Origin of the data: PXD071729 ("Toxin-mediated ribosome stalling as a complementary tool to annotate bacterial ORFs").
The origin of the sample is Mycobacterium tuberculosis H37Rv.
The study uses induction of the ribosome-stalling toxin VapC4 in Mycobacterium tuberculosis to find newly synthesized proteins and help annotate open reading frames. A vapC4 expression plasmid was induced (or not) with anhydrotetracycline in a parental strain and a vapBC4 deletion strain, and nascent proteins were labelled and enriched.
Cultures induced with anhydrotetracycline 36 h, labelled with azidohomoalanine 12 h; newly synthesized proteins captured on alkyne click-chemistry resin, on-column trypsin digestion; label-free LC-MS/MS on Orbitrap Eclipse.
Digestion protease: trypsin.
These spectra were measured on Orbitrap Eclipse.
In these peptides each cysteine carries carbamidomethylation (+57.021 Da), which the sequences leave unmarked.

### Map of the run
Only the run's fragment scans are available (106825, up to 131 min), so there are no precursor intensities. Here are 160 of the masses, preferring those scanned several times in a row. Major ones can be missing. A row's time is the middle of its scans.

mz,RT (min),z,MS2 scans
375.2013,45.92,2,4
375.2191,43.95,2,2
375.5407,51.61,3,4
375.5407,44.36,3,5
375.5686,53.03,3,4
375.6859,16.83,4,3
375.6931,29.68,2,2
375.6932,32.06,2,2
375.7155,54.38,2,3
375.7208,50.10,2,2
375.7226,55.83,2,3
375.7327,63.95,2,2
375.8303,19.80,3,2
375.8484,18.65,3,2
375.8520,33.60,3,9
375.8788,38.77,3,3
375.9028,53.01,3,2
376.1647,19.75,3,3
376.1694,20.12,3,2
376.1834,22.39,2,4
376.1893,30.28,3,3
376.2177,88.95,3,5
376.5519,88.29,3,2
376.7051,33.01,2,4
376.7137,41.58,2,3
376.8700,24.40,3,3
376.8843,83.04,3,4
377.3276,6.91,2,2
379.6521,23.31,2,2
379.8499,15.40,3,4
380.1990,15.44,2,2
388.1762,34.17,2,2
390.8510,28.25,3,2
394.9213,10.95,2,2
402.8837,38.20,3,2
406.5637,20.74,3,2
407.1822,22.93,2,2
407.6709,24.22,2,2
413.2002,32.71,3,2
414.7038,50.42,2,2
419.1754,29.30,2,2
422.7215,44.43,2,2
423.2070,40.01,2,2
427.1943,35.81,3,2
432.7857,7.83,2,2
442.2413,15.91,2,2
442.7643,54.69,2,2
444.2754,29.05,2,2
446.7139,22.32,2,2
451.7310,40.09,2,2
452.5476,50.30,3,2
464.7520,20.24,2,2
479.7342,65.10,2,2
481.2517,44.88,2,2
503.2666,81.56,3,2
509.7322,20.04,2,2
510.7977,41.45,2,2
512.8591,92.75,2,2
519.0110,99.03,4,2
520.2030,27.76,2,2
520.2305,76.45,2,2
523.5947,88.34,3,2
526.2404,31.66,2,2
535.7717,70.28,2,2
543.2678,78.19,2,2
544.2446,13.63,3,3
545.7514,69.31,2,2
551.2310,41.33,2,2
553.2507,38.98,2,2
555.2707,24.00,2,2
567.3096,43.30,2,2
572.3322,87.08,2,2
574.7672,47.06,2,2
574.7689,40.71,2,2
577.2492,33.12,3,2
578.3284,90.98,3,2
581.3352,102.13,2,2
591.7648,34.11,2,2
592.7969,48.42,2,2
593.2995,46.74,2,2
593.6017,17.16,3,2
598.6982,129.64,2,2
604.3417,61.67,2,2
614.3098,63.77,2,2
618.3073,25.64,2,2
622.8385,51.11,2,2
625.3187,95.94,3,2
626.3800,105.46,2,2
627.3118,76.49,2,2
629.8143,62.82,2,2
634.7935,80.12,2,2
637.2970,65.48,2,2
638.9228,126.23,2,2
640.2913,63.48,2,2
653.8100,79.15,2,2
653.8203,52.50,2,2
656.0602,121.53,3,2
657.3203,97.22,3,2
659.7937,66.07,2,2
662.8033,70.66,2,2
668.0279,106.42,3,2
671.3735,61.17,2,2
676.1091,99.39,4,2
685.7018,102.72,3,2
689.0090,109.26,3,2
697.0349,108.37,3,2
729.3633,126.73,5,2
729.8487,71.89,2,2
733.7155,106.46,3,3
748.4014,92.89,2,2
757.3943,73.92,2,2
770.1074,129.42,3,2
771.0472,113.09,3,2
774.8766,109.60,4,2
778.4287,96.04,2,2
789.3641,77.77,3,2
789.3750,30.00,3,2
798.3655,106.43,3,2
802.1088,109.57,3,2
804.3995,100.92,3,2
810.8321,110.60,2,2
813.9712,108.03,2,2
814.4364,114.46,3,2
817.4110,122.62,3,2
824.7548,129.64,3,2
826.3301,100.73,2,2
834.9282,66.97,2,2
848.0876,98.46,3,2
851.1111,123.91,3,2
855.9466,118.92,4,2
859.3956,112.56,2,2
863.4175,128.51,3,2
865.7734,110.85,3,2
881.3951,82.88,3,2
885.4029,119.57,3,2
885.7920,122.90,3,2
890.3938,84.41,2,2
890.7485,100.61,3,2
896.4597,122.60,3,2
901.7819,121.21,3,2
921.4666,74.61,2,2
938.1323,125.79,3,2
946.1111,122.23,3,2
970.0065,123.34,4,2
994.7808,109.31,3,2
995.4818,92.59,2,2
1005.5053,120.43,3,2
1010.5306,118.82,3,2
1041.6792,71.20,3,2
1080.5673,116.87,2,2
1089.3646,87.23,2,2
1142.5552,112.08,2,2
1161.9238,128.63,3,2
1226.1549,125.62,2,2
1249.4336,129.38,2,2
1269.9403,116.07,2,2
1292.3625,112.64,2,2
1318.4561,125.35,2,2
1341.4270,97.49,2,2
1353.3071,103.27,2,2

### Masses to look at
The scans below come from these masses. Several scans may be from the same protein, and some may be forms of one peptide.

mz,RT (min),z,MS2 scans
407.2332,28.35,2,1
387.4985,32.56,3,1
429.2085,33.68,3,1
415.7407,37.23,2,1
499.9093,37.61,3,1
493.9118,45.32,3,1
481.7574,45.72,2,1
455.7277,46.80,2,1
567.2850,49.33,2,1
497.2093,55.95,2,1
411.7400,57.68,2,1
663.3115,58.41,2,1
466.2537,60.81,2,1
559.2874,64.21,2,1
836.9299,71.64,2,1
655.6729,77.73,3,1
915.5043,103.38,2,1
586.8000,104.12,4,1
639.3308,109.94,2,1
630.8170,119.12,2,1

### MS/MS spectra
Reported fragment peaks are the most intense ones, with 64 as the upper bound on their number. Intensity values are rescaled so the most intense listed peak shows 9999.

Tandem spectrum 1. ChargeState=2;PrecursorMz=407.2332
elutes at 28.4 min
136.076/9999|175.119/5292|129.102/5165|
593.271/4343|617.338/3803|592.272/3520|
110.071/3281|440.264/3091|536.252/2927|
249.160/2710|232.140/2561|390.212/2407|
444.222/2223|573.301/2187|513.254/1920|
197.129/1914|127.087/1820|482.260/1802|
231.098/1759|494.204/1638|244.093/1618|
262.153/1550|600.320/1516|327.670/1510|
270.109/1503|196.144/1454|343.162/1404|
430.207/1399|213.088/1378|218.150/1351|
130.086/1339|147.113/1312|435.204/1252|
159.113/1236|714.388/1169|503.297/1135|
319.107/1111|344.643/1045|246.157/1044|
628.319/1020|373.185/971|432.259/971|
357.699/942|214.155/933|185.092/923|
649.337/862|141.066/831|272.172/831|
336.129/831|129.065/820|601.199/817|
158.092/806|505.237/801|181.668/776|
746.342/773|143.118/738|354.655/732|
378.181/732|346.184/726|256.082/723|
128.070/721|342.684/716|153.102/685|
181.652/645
Proposed peptide: VPNASVAR, 0.99
Ion assignments: 158.092 y1-17, 175.119 y1, 197.129 b2, 246.157 y2, 357.699 y7^2, 432.259 y4, 503.297 y5, 617.338 y6, 714.388 y7
Likely co-fragmented peptide: YLTGCAK/2 at m/z 406.70, with 147.113 y1, 218.150 y2, 378.181 y3, 435.204 y4, 536.252 y5, 649.337 y6

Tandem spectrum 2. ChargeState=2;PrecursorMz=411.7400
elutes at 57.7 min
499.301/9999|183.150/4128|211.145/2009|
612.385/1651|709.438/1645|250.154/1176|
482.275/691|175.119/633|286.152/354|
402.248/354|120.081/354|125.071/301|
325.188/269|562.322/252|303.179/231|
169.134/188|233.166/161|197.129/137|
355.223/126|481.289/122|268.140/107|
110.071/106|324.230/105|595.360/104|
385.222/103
Proposed peptide: FLALSGSK, 0.60
Ion assignments: 120.081 Imm-F, 233.166 a2, 562.322 y6
Likely co-fragmented peptide: LPIPVQR/2 at m/z 411.76, with 175.119 y1, 211.145 b2, 303.179 y2, 324.230 b3, 402.248 y3, 499.301 y4, 612.385 y5, 709.438 y6

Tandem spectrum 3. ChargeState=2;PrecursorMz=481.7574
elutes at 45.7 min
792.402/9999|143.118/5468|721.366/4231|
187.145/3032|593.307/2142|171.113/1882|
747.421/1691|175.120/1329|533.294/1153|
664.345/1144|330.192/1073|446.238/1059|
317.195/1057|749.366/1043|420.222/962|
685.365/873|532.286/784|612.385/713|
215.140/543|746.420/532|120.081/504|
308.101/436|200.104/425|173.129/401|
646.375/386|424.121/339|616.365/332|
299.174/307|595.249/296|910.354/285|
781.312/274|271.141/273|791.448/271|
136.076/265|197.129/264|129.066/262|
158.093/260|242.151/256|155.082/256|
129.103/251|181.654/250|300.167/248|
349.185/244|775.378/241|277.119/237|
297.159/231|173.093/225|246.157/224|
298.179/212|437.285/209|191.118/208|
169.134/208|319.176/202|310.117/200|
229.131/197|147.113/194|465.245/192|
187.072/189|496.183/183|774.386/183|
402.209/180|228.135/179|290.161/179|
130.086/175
Proposed peptide: AVAGAFEAAR, 0.99
Ion assignments: 120.081 Imm-F, 129.066 int(AG), 143.118 a2, 158.093 y1-17, 171.113 b2, 175.120 y1, 200.104 int(AGA), 228.135 int(VAG), 229.131 y2-17, 242.151 b3, 246.157 y2, 277.119 int(FE), 297.159 y5^2, 299.174 b4, 300.167 y3-17, 317.195 y3, 446.238 y4, 593.307 y5, 664.345 y6, 721.366 y7, 774.386 y8-18, 775.378 y8-17, 792.402 y8

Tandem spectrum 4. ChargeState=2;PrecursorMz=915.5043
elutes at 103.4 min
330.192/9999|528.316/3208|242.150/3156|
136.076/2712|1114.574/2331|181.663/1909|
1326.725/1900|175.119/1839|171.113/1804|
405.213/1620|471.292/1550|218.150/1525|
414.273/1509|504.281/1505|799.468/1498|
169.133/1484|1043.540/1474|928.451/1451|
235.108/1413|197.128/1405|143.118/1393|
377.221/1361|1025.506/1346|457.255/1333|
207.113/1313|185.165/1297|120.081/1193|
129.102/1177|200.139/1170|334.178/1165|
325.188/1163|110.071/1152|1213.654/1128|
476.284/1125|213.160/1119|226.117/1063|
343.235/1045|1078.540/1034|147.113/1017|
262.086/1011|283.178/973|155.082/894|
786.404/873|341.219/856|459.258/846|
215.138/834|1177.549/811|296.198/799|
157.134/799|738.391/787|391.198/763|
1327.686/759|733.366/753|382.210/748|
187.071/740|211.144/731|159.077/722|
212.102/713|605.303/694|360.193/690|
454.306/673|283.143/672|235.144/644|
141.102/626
Proposed peptide: GLAYVLVAEDGTLGGPVAK, 0.99
Ion assignments: 129.102 y1-18, 136.076 Imm-Y, 143.118 a2, 147.113 y1, 171.113 b2, 200.139 y2-18, 212.102 int(GGP), 218.150 y2, 242.150 b3, 325.188 int(LGGP), 334.178 int(AYV), 377.221 a4, 405.213 b4, 414.273 y4, 471.292 y5, 476.284 a5, 504.281 b5, 528.316 y6, 799.468 y9, 1043.540 y11, 1114.574 y12, 1213.654 y13, 1326.725 y14

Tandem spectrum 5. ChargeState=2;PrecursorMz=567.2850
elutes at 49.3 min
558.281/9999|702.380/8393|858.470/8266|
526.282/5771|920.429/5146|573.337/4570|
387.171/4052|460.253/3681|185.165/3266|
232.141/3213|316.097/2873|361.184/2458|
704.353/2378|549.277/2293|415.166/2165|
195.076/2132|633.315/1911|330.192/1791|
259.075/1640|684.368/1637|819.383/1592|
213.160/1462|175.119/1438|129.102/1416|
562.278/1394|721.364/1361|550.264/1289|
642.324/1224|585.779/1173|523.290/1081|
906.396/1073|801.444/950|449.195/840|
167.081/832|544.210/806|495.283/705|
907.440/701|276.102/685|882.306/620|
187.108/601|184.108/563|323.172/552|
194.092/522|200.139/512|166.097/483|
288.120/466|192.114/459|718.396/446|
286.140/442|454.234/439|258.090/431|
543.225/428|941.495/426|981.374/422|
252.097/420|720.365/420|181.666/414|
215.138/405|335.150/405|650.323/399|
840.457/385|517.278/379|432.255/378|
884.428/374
Proposed peptide: QM[Oxidation]GVELVEGR, 0.99
Ion assignments: 175.119 y1, 232.141 y2, 258.090 b2-18, 259.075 b2-17, 276.102 b2, 286.140 int(GVE), 316.097 b3-17, 361.184 y3, 415.166 b4-17, 460.253 y4, 543.225 b5-18, 544.210 b5-17, 558.281 parent-18^2, 573.337 y5, 684.368 y6-18, 702.380 y6, 801.444 y7, 840.457 y8-18, 858.470 y8, 884.428 b8-18
Likely co-fragmented peptide: VLTDAAINCR/2 at m/z 566.79, with 213.160 b2, 335.150 y2, 449.195 y3, 562.278 y4, 633.315 y5, 704.353 y6, 819.383 y7, 920.429 y8

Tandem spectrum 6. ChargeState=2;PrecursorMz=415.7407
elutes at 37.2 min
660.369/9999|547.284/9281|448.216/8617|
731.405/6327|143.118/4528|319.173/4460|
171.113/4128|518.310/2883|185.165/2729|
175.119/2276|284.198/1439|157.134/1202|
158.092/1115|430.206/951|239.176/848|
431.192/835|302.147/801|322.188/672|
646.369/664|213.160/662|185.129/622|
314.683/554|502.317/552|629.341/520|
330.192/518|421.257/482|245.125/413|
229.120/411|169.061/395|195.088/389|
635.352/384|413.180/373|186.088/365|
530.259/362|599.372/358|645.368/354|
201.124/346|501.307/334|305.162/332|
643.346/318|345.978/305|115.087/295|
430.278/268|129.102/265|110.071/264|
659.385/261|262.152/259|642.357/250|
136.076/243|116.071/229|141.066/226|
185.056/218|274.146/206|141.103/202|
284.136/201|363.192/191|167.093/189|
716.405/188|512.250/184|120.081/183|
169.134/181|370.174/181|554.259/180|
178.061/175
Proposed peptide: VALVEGSR, 0.99
Ion assignments: 143.118 a2, 157.134 int(AL-28), 158.092 y1-17, 171.113 b2, 175.119 y1, 185.129 int(AL), 185.165 int(LV-28), 201.124 int(VE-28), 213.160 int(LV), 229.120 int(VE), 245.125 y2-17, 262.152 y2, 274.146 y5^2, 284.198 b3, 302.147 y3-17, 319.173 y3, 430.206 y4-18, 431.192 y4-17, 448.216 y4, 530.259 y5-17, 547.284 y5, 642.357 y6-18, 643.346 y6-17, 660.369 y6, 731.405 y7

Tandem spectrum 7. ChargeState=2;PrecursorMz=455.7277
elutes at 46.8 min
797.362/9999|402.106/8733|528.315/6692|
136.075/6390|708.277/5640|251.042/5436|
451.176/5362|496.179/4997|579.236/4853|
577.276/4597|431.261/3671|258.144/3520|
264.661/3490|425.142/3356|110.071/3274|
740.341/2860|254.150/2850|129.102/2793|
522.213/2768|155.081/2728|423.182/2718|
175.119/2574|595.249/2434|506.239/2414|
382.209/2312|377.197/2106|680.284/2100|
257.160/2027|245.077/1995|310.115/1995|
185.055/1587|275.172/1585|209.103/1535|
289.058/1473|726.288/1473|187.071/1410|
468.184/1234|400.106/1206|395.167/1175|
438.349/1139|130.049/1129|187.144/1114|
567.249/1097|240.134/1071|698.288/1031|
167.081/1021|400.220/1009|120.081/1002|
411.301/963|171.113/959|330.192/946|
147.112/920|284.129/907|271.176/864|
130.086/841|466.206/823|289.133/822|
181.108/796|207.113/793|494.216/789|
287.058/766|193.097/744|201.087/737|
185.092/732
Proposed peptide: IGYAEAMR, 0.99
Ion assignments: 136.075 Imm-Y, 171.113 b2, 175.119 y1, 289.133 y2-17, 377.197 y3, 506.239 y4, 577.276 y5, 740.341 y6, 797.362 y7

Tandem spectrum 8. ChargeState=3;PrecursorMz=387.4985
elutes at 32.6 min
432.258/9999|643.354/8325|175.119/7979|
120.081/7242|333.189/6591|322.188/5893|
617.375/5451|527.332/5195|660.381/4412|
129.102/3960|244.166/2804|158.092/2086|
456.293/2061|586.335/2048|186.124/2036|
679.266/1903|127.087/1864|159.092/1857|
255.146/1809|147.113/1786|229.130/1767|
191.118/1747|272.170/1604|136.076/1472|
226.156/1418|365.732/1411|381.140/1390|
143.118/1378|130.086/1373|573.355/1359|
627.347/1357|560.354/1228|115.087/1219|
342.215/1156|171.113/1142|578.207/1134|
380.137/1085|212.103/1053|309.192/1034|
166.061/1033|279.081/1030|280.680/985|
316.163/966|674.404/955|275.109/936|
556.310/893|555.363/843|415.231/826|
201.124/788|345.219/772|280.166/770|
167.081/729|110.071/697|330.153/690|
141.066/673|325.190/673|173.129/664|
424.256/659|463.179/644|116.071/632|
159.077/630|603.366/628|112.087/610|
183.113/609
Proposed peptide: CYRDEDFR, 0.90
Ion assignments: 112.087 Imm-R-17, 120.081 Imm-F, 136.076 Imm-Y, 158.092 y1-17, 175.119 y1, 322.188 y2, 463.179 b3-17, 578.207 b4-17

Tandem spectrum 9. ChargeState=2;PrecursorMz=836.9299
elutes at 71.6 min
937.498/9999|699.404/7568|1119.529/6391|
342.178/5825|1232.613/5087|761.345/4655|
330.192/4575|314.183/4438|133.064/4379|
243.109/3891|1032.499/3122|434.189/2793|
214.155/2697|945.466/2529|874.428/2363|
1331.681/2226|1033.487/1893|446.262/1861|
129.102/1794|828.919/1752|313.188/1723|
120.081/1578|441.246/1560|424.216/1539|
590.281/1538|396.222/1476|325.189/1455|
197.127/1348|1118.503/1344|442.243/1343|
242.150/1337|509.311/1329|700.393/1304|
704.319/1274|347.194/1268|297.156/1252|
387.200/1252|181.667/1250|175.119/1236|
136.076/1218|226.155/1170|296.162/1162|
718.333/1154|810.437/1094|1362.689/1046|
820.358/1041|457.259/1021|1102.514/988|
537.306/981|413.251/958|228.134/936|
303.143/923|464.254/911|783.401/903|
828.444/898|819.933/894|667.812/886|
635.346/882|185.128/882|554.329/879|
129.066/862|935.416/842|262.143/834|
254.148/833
Proposed peptide: AGNVVLSSAIGNGVGDDK, 0.99
Ion assignments: 129.066 b2, 129.102 y1-18, 242.150 int(AIG), 243.109 b3, 262.143 y2, 313.188 int(NVV), 314.183 a4, 342.178 b4, 413.251 a5, 424.216 b5-17, 434.189 y4, 441.246 b5, 537.306 b6-17, 554.329 b6, 590.281 y6, 704.319 y7, 761.345 y8, 874.428 y9, 945.466 y10, 1032.499 y11, 1119.529 y12, 1232.613 y13, 1331.681 y14

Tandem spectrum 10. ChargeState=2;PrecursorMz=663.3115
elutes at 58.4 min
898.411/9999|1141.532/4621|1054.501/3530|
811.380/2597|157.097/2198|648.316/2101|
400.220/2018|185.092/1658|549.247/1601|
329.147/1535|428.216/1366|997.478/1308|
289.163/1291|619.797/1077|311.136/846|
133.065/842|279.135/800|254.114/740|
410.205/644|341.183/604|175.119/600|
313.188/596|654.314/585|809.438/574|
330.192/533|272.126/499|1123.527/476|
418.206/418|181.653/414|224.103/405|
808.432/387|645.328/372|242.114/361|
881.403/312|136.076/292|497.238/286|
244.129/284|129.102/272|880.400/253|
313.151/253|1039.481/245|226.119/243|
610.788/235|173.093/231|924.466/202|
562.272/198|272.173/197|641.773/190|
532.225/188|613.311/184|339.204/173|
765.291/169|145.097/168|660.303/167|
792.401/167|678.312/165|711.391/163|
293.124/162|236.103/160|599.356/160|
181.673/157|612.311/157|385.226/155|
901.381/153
Proposed peptide: SPSGVSYVMENR, 0.99
Ion assignments: 136.076 Imm-Y, 157.097 a2, 175.119 y1, 185.092 b2, 224.103 int(PSG-18), 242.114 int(PSG), 244.129 a3, 254.114 b3-18, 272.126 b3, 289.163 y2, 311.136 b4-18, 329.147 b4, 341.183 int(PSGV), 400.220 a5, 410.205 b5-18, 418.206 y3, 428.216 b5, 497.238 b6-18, 532.225 y4-17, 549.247 y4, 610.788 y11-18^2, 619.797 y11^2, 648.316 y5, 654.314 parent-18^2, 660.303 b7-18, 678.312 b7, 811.380 y6, 880.400 y7-18, 898.411 y7, 997.478 y8, 1054.501 y9, 1123.527 y10-18, 1141.532 y10

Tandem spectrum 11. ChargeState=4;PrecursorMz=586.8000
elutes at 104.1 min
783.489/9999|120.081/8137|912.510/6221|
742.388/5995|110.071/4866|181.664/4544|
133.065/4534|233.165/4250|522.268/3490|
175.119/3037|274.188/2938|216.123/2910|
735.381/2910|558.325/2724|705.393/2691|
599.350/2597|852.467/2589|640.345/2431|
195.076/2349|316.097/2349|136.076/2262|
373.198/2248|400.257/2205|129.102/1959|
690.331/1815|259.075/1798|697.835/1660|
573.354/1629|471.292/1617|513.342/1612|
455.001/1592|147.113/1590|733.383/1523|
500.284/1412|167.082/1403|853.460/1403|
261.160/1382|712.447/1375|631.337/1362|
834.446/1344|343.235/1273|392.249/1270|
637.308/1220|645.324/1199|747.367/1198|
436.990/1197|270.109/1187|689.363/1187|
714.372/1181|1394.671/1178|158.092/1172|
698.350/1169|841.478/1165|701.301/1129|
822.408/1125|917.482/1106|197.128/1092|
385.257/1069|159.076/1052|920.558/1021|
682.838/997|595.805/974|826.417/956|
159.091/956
Proposed peptide: TGLADHVGAKPGDCIFFSAGPVK, 0.99
Ion assignments: 110.071 Imm-H, 120.081 Imm-F, 129.102 y1-18, 147.113 y1, 159.076 b2, 270.109 int(PGD), 343.235 y3, 400.257 y4, 471.292 y5, 558.325 y6, 690.331 b14^2, 697.835 y13^2, 705.393 y7, 822.408 b9, 834.446 y8-18, 852.467 y8, 1394.671 y13

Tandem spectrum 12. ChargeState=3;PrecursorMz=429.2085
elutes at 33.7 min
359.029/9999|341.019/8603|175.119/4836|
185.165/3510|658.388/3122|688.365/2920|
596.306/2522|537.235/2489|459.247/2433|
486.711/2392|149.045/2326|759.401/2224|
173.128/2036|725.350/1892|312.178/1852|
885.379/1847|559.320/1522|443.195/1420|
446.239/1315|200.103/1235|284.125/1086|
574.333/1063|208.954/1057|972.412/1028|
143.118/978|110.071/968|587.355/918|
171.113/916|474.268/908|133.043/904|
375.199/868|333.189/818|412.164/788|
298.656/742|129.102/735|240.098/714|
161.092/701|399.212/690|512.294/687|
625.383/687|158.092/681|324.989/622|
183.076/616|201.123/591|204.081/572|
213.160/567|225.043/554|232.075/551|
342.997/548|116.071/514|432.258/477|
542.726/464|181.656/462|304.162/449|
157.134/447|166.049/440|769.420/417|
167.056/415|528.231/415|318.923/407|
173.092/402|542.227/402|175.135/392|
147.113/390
Proposed peptide: LVTSCEHFHR, 0.99
Ion assignments: 110.071 Imm-H, 133.043 Imm-C(cam), 158.092 y1-17, 175.119 y1, 185.165 a2, 213.160 b2, 298.656 y4^2, 312.178 y2, 443.195 y6^2, 459.247 y3, 486.711 y7^2, 528.231 y8-18^2, 537.235 y8^2, 596.306 y4, 725.350 y5, 885.379 y6, 972.412 y7
Likely co-fragmented peptide: VAELAAER/2 at m/z 429.74, with 171.113 b2, 304.162 y2, 375.199 y3, 446.239 y4, 559.320 y5, 688.365 y6, 759.401 y7

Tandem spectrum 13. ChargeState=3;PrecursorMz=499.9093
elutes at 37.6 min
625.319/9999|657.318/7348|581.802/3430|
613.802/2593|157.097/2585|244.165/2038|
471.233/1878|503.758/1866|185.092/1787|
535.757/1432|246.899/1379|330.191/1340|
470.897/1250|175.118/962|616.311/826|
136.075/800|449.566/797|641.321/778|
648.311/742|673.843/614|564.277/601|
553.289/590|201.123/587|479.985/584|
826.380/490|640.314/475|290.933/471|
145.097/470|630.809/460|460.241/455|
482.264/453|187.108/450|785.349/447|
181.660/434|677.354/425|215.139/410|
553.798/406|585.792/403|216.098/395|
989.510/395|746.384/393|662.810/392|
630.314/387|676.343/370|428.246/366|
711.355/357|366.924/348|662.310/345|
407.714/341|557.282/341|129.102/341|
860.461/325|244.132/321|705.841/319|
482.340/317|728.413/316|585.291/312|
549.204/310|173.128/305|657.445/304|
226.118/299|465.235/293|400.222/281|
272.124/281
Relative to scan 10, this peptide measures about 172.10 Da heavier. Recurring here: scan 10's b2, b3 and y1. Shifted by that mass, divided by the ion's charge: that scan's y11^2 to 705.841 (y12^2 here).
Proposed peptide: SPSGVSYVM[Oxidation]ENRR, 0.99
Ion assignments: 136.075 Imm-Y, 157.097 a2, 175.118 y1, 185.092 b2, 244.132 a3, 272.124 b3, 470.897 y12^3, 471.233 y12^3 M+1, 503.758 y8-64^2, 535.757 y8^2, 553.289 y9-64^2, 557.282 y4-17, 581.802 y10-64^2, 585.291 y9^2, 585.792 y9^2 M+1, 613.802 y10^2, 625.319 y11-64^2, 648.311 y11-18^2, 657.318 y11^2, 662.310 b12^2, 662.810 b12^2 M+1, 673.843 y12-64^2, 705.841 y12^2

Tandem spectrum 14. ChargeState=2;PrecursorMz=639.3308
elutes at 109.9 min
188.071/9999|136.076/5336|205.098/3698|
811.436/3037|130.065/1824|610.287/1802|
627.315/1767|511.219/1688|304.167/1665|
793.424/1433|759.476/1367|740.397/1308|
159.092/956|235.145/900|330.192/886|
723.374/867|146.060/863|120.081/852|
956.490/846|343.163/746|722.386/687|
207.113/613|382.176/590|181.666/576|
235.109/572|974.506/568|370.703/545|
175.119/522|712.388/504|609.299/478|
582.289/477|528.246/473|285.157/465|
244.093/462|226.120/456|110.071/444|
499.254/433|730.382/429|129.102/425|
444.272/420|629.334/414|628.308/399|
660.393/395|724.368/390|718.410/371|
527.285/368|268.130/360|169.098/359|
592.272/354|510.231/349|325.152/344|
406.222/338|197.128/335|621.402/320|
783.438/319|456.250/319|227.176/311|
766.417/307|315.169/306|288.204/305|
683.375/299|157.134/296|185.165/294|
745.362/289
Proposed peptide: QGVGGEVLAYVW, 0.99
Ion assignments: 136.076 Imm-Y, 159.092 Imm-W, 205.098 y1, 207.113 int(AY-28), 235.109 int(AY), 244.093 int(GGE), 268.130 b3-17, 285.157 b3, 304.167 y2, 325.152 b4-17, 343.163 int(VGGE), 382.176 b5-17, 510.231 b6-18, 511.219 b6-17, 528.246 b6, 609.299 b7-18, 610.287 b7-17, 627.315 b7, 722.386 b8-18, 723.374 b8-17, 740.397 b8, 783.438 a9, 793.424 b9-18, 811.436 b9, 956.490 b10-18, 974.506 b10

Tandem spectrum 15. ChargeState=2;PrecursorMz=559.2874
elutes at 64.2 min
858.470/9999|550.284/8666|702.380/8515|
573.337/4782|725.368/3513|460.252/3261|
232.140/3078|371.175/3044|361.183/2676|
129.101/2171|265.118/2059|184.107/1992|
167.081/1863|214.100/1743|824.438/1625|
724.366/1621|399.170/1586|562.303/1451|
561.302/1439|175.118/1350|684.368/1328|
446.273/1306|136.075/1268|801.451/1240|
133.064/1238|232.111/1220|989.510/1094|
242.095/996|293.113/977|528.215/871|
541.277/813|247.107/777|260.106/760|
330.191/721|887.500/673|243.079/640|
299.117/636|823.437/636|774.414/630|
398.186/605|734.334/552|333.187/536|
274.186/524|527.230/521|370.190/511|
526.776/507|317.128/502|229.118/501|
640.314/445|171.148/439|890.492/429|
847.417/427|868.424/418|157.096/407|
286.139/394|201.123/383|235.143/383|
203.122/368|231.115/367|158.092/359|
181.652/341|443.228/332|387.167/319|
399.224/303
Against scan 5, this peptide measures about 16.00 Da lighter. Recurring here: scan 5's y1, y2, y3, y4, y5, y6, y7 and y8. Moved by the same mass: scan 5's b2 to 260.106.
Proposed peptide: QMGVELVEGR, 0.99
Ion assignments: 129.101 int(GV-28), 157.096 int(GV), 158.092 y1-17, 175.118 y1, 201.123 int(VE-28), 229.118 int(VE), 232.111 a2, 232.140 y2, 242.095 b2-18, 243.079 b2-17, 260.106 b2, 286.139 int(GVE), 299.117 b3-18, 317.128 b3, 361.183 y3, 398.186 b4-18, 399.170 b4-17, 399.224 int(GVEL), 443.228 y4-17, 460.252 y4, 527.230 b5-18, 528.215 b5-17, 550.284 parent-18^2, 573.337 y5, 640.314 b6-18, 684.368 y6-18, 702.380 y6, 801.451 y7, 858.470 y8, 868.424 b8-18, 989.510 y9
Likely co-fragmented peptide: EYVYDLTGR/2 at m/z 558.27, with 293.113 b2, 333.187 y3, 446.273 y4, 561.302 y5, 724.366 y6, 823.437 y7

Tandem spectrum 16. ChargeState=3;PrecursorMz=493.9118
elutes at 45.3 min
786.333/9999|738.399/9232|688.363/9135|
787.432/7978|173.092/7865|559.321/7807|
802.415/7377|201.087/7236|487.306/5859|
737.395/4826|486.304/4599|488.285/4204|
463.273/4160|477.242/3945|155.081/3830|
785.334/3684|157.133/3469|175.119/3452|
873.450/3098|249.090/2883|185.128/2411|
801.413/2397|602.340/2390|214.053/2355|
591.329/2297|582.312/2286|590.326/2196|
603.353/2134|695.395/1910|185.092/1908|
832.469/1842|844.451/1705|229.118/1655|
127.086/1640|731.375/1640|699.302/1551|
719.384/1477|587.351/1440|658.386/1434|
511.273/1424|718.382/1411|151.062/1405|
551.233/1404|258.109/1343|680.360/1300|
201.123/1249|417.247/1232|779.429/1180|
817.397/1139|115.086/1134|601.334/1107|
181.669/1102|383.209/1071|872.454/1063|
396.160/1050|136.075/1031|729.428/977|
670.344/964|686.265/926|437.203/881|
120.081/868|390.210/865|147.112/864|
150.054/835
Proposed peptide: DPQDTEVLAQAHR, 0.90
Ion assignments: 175.119 y1, 185.092 a2, 383.209 y3, 511.273 y4, 582.312 y5, 686.265 b6, 695.395 y6, 785.334 b7
Likely co-fragmented peptide: TM[Oxidation]FISGASR/2 at m/z 493.24, with 249.090 b2, 390.210 y4, 396.160 b3, 477.242 y5, 590.326 y6, 737.395 y7

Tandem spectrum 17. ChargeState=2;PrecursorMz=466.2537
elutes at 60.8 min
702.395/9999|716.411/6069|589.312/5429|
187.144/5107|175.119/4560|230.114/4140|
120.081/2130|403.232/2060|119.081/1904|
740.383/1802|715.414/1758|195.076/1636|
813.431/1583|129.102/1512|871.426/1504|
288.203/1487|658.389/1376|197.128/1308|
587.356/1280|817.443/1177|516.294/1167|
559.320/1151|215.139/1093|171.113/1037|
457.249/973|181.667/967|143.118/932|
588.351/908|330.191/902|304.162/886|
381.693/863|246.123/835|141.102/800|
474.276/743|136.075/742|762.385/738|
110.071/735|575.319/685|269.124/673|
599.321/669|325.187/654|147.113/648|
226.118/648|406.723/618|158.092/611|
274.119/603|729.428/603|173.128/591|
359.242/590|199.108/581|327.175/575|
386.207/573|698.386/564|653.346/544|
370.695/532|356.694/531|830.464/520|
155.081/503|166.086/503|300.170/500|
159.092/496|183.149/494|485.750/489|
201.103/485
Proposed peptide: TQLWVER, 0.99
Ion assignments: 158.092 y1-17, 159.092 Imm-W, 175.119 y1, 230.114 b2, 304.162 y2, 325.187 b3-18, 386.207 y3-17, 403.232 y3, 406.723 y6-18^2, 457.249 parent-18^2, 589.312 y4, 702.395 y5, 813.431 y6-17, 830.464 y6
Likely co-fragmented peptide: TPAGVVMSHQNVR/3 at m/z 465.91, with 199.108 b2, 516.294 y4, 653.346 y5, 740.383 y6, 871.426 y7

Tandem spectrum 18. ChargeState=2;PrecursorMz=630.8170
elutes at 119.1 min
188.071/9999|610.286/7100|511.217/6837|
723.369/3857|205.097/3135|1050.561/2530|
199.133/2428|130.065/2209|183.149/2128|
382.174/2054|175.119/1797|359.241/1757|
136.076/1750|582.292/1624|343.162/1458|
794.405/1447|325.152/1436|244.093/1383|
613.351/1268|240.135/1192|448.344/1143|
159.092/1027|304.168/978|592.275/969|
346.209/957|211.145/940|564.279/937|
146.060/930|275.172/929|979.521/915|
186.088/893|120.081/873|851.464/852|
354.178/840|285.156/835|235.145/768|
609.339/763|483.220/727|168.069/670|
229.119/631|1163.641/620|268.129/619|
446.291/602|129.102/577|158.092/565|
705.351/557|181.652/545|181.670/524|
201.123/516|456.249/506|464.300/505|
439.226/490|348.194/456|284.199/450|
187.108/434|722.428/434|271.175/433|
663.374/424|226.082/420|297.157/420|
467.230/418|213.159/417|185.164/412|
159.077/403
Relative to scan 14, the neutral mass is about 17.03 Da lighter. Recurring here: scan 14's y1 and y2. Shifted by that mass: scan 14's b3 to 268.129, b6 to 511.217, b7 to 610.286, b8 to 723.369, b9 to 794.405.
Proposed peptide: [Gln->pyro-Glu]-QGVGGEVLAYVW, 0.99
Ion assignments: 136.076 Imm-Y, 159.092 Imm-W, 205.097 y1, 226.082 int(GGE-18), 240.135 a3, 244.093 int(GGE), 268.129 b3, 284.199 int(VLA), 297.157 a4, 304.168 y2, 325.152 b4, 343.162 int(VGGE), 348.194 int(LAY), 354.178 a5, 382.174 b5, 467.230 y3, 483.220 a6, 511.217 b6, 582.292 a7, 592.275 b7-18, 610.286 b7, 723.369 b8, 794.405 b9

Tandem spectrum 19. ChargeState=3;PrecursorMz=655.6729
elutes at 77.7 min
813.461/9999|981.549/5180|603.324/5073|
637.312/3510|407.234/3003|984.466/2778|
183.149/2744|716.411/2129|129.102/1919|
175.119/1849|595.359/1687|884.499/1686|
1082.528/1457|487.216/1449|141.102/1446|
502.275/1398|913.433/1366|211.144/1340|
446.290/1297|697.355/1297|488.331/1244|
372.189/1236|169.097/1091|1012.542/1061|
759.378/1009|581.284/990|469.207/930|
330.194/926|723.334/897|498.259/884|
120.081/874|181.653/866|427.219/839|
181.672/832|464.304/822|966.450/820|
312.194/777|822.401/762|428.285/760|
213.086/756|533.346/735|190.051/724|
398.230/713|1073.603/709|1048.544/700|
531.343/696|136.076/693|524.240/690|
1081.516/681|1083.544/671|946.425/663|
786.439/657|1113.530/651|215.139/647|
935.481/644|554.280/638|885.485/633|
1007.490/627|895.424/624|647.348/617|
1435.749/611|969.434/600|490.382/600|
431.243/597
Proposed peptide: TGGGVDPLTDAPAPITAQQR, 0.99
Ion assignments: 141.102 int(AP-28), 169.097 int(AP), 175.119 y1, 183.149 int(PL-28), 211.144 int(PL), 213.086 int(DP), 215.139 int(LT), 312.194 int(PLT), 372.189 b5, 398.230 y7-18^2, 407.234 y7^2, 427.219 int(DPLT), 469.207 b6-18, 487.216 b6, 498.259 int(PLTDA), 502.275 y4, 603.324 y5, 697.355 b8, 716.411 y6, 813.461 y7, 884.499 y8, 895.424 b10-18, 913.433 b10, 966.450 b11-18, 981.549 y9, 984.466 b11, 1081.516 b12

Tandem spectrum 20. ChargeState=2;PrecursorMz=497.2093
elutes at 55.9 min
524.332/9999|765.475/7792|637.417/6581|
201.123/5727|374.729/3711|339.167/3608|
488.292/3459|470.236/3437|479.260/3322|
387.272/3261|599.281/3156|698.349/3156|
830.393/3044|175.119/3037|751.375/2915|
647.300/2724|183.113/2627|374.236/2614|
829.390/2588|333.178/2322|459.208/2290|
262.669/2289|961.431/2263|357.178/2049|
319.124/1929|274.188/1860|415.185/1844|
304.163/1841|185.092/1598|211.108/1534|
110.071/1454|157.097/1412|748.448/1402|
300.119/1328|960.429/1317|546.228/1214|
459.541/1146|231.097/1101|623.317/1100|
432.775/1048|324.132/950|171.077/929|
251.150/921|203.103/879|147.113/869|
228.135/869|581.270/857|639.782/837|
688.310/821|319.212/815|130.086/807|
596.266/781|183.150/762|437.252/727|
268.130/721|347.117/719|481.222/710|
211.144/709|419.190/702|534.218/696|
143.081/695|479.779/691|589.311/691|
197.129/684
Proposed peptide: CWLDDER, 0.90
Ion assignments: 175.119 y1, 304.163 y2, 319.124 a2, 347.117 b2, 419.190 y3, 534.218 y4, 647.300 y5
Likely co-fragmented peptide: LPSTEMMVEHGEK/3 at m/z 496.57, with 147.113 y1, 211.144 b2, 333.178 y3, 470.236 y4, 599.281 y5, 698.349 y6, 829.390 y7, 960.429 y8

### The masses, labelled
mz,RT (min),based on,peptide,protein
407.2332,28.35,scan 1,VPNASVAR,xylB
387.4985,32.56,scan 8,CYRDEDFR,aspS
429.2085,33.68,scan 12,LVTSCEHFHR,Rv2411c
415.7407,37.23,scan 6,VALVEGSR,Rv2411c
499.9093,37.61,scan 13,SPSGVSYVM[Oxidation]ENRR,Rv2411c
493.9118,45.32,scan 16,DPQDTEVLAQAHR,aspS
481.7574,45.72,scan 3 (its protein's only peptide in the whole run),AVAGAFEAAR,PPE40 (rests on one peptide)
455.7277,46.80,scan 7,IGYAEAMR,aspS
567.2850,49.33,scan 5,QM[Oxidation]GVELVEGR,Rv2411c
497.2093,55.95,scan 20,CWLDDER,Rv2411c
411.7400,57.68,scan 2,FLALSGSK (uncertain),"xylB, if the peptide is right"
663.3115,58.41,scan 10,SPSGVSYVMENR,Rv2411c
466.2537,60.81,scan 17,TQLWVER,Rv2923c
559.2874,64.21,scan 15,QMGVELVEGR,Rv2411c
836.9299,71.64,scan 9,AGNVVLSSAIGNGVGDDK,Rv2411c
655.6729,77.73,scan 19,TGGGVDPLTDAPAPITAQQR,aspS
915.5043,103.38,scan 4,GLAYVLVAEDGTLGGPVAK,aspS
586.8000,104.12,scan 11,TGLADHVGAKPGDCIFFSAGPVK,aspS
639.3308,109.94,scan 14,QGVGGEVLAYVW,rpsH
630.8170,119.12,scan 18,[Gln->pyro-Glu]-QGVGGEVLAYVW,rpsH

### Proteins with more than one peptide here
- Scans 4, 7, 8, 11, 16 and 19: 6 peptides of Aspartate--tRNA(Asp/Asn) ligase (aspS, P9WFW3). These scans cover residues 52-64, 217-224, 272-279, 344-362, 370-392 and 560-579 of its 594 residues.
- Scans 5, 6, 9, 10, 12, 13, 15 and 20: 7 peptides of Uncharacterized protein Rv2411c (Rv2411c, P9WLA9). These scans cover residues 145-154, 191-203, 266-275, 329-346, 374-380 and 475-482 of its 551 residues.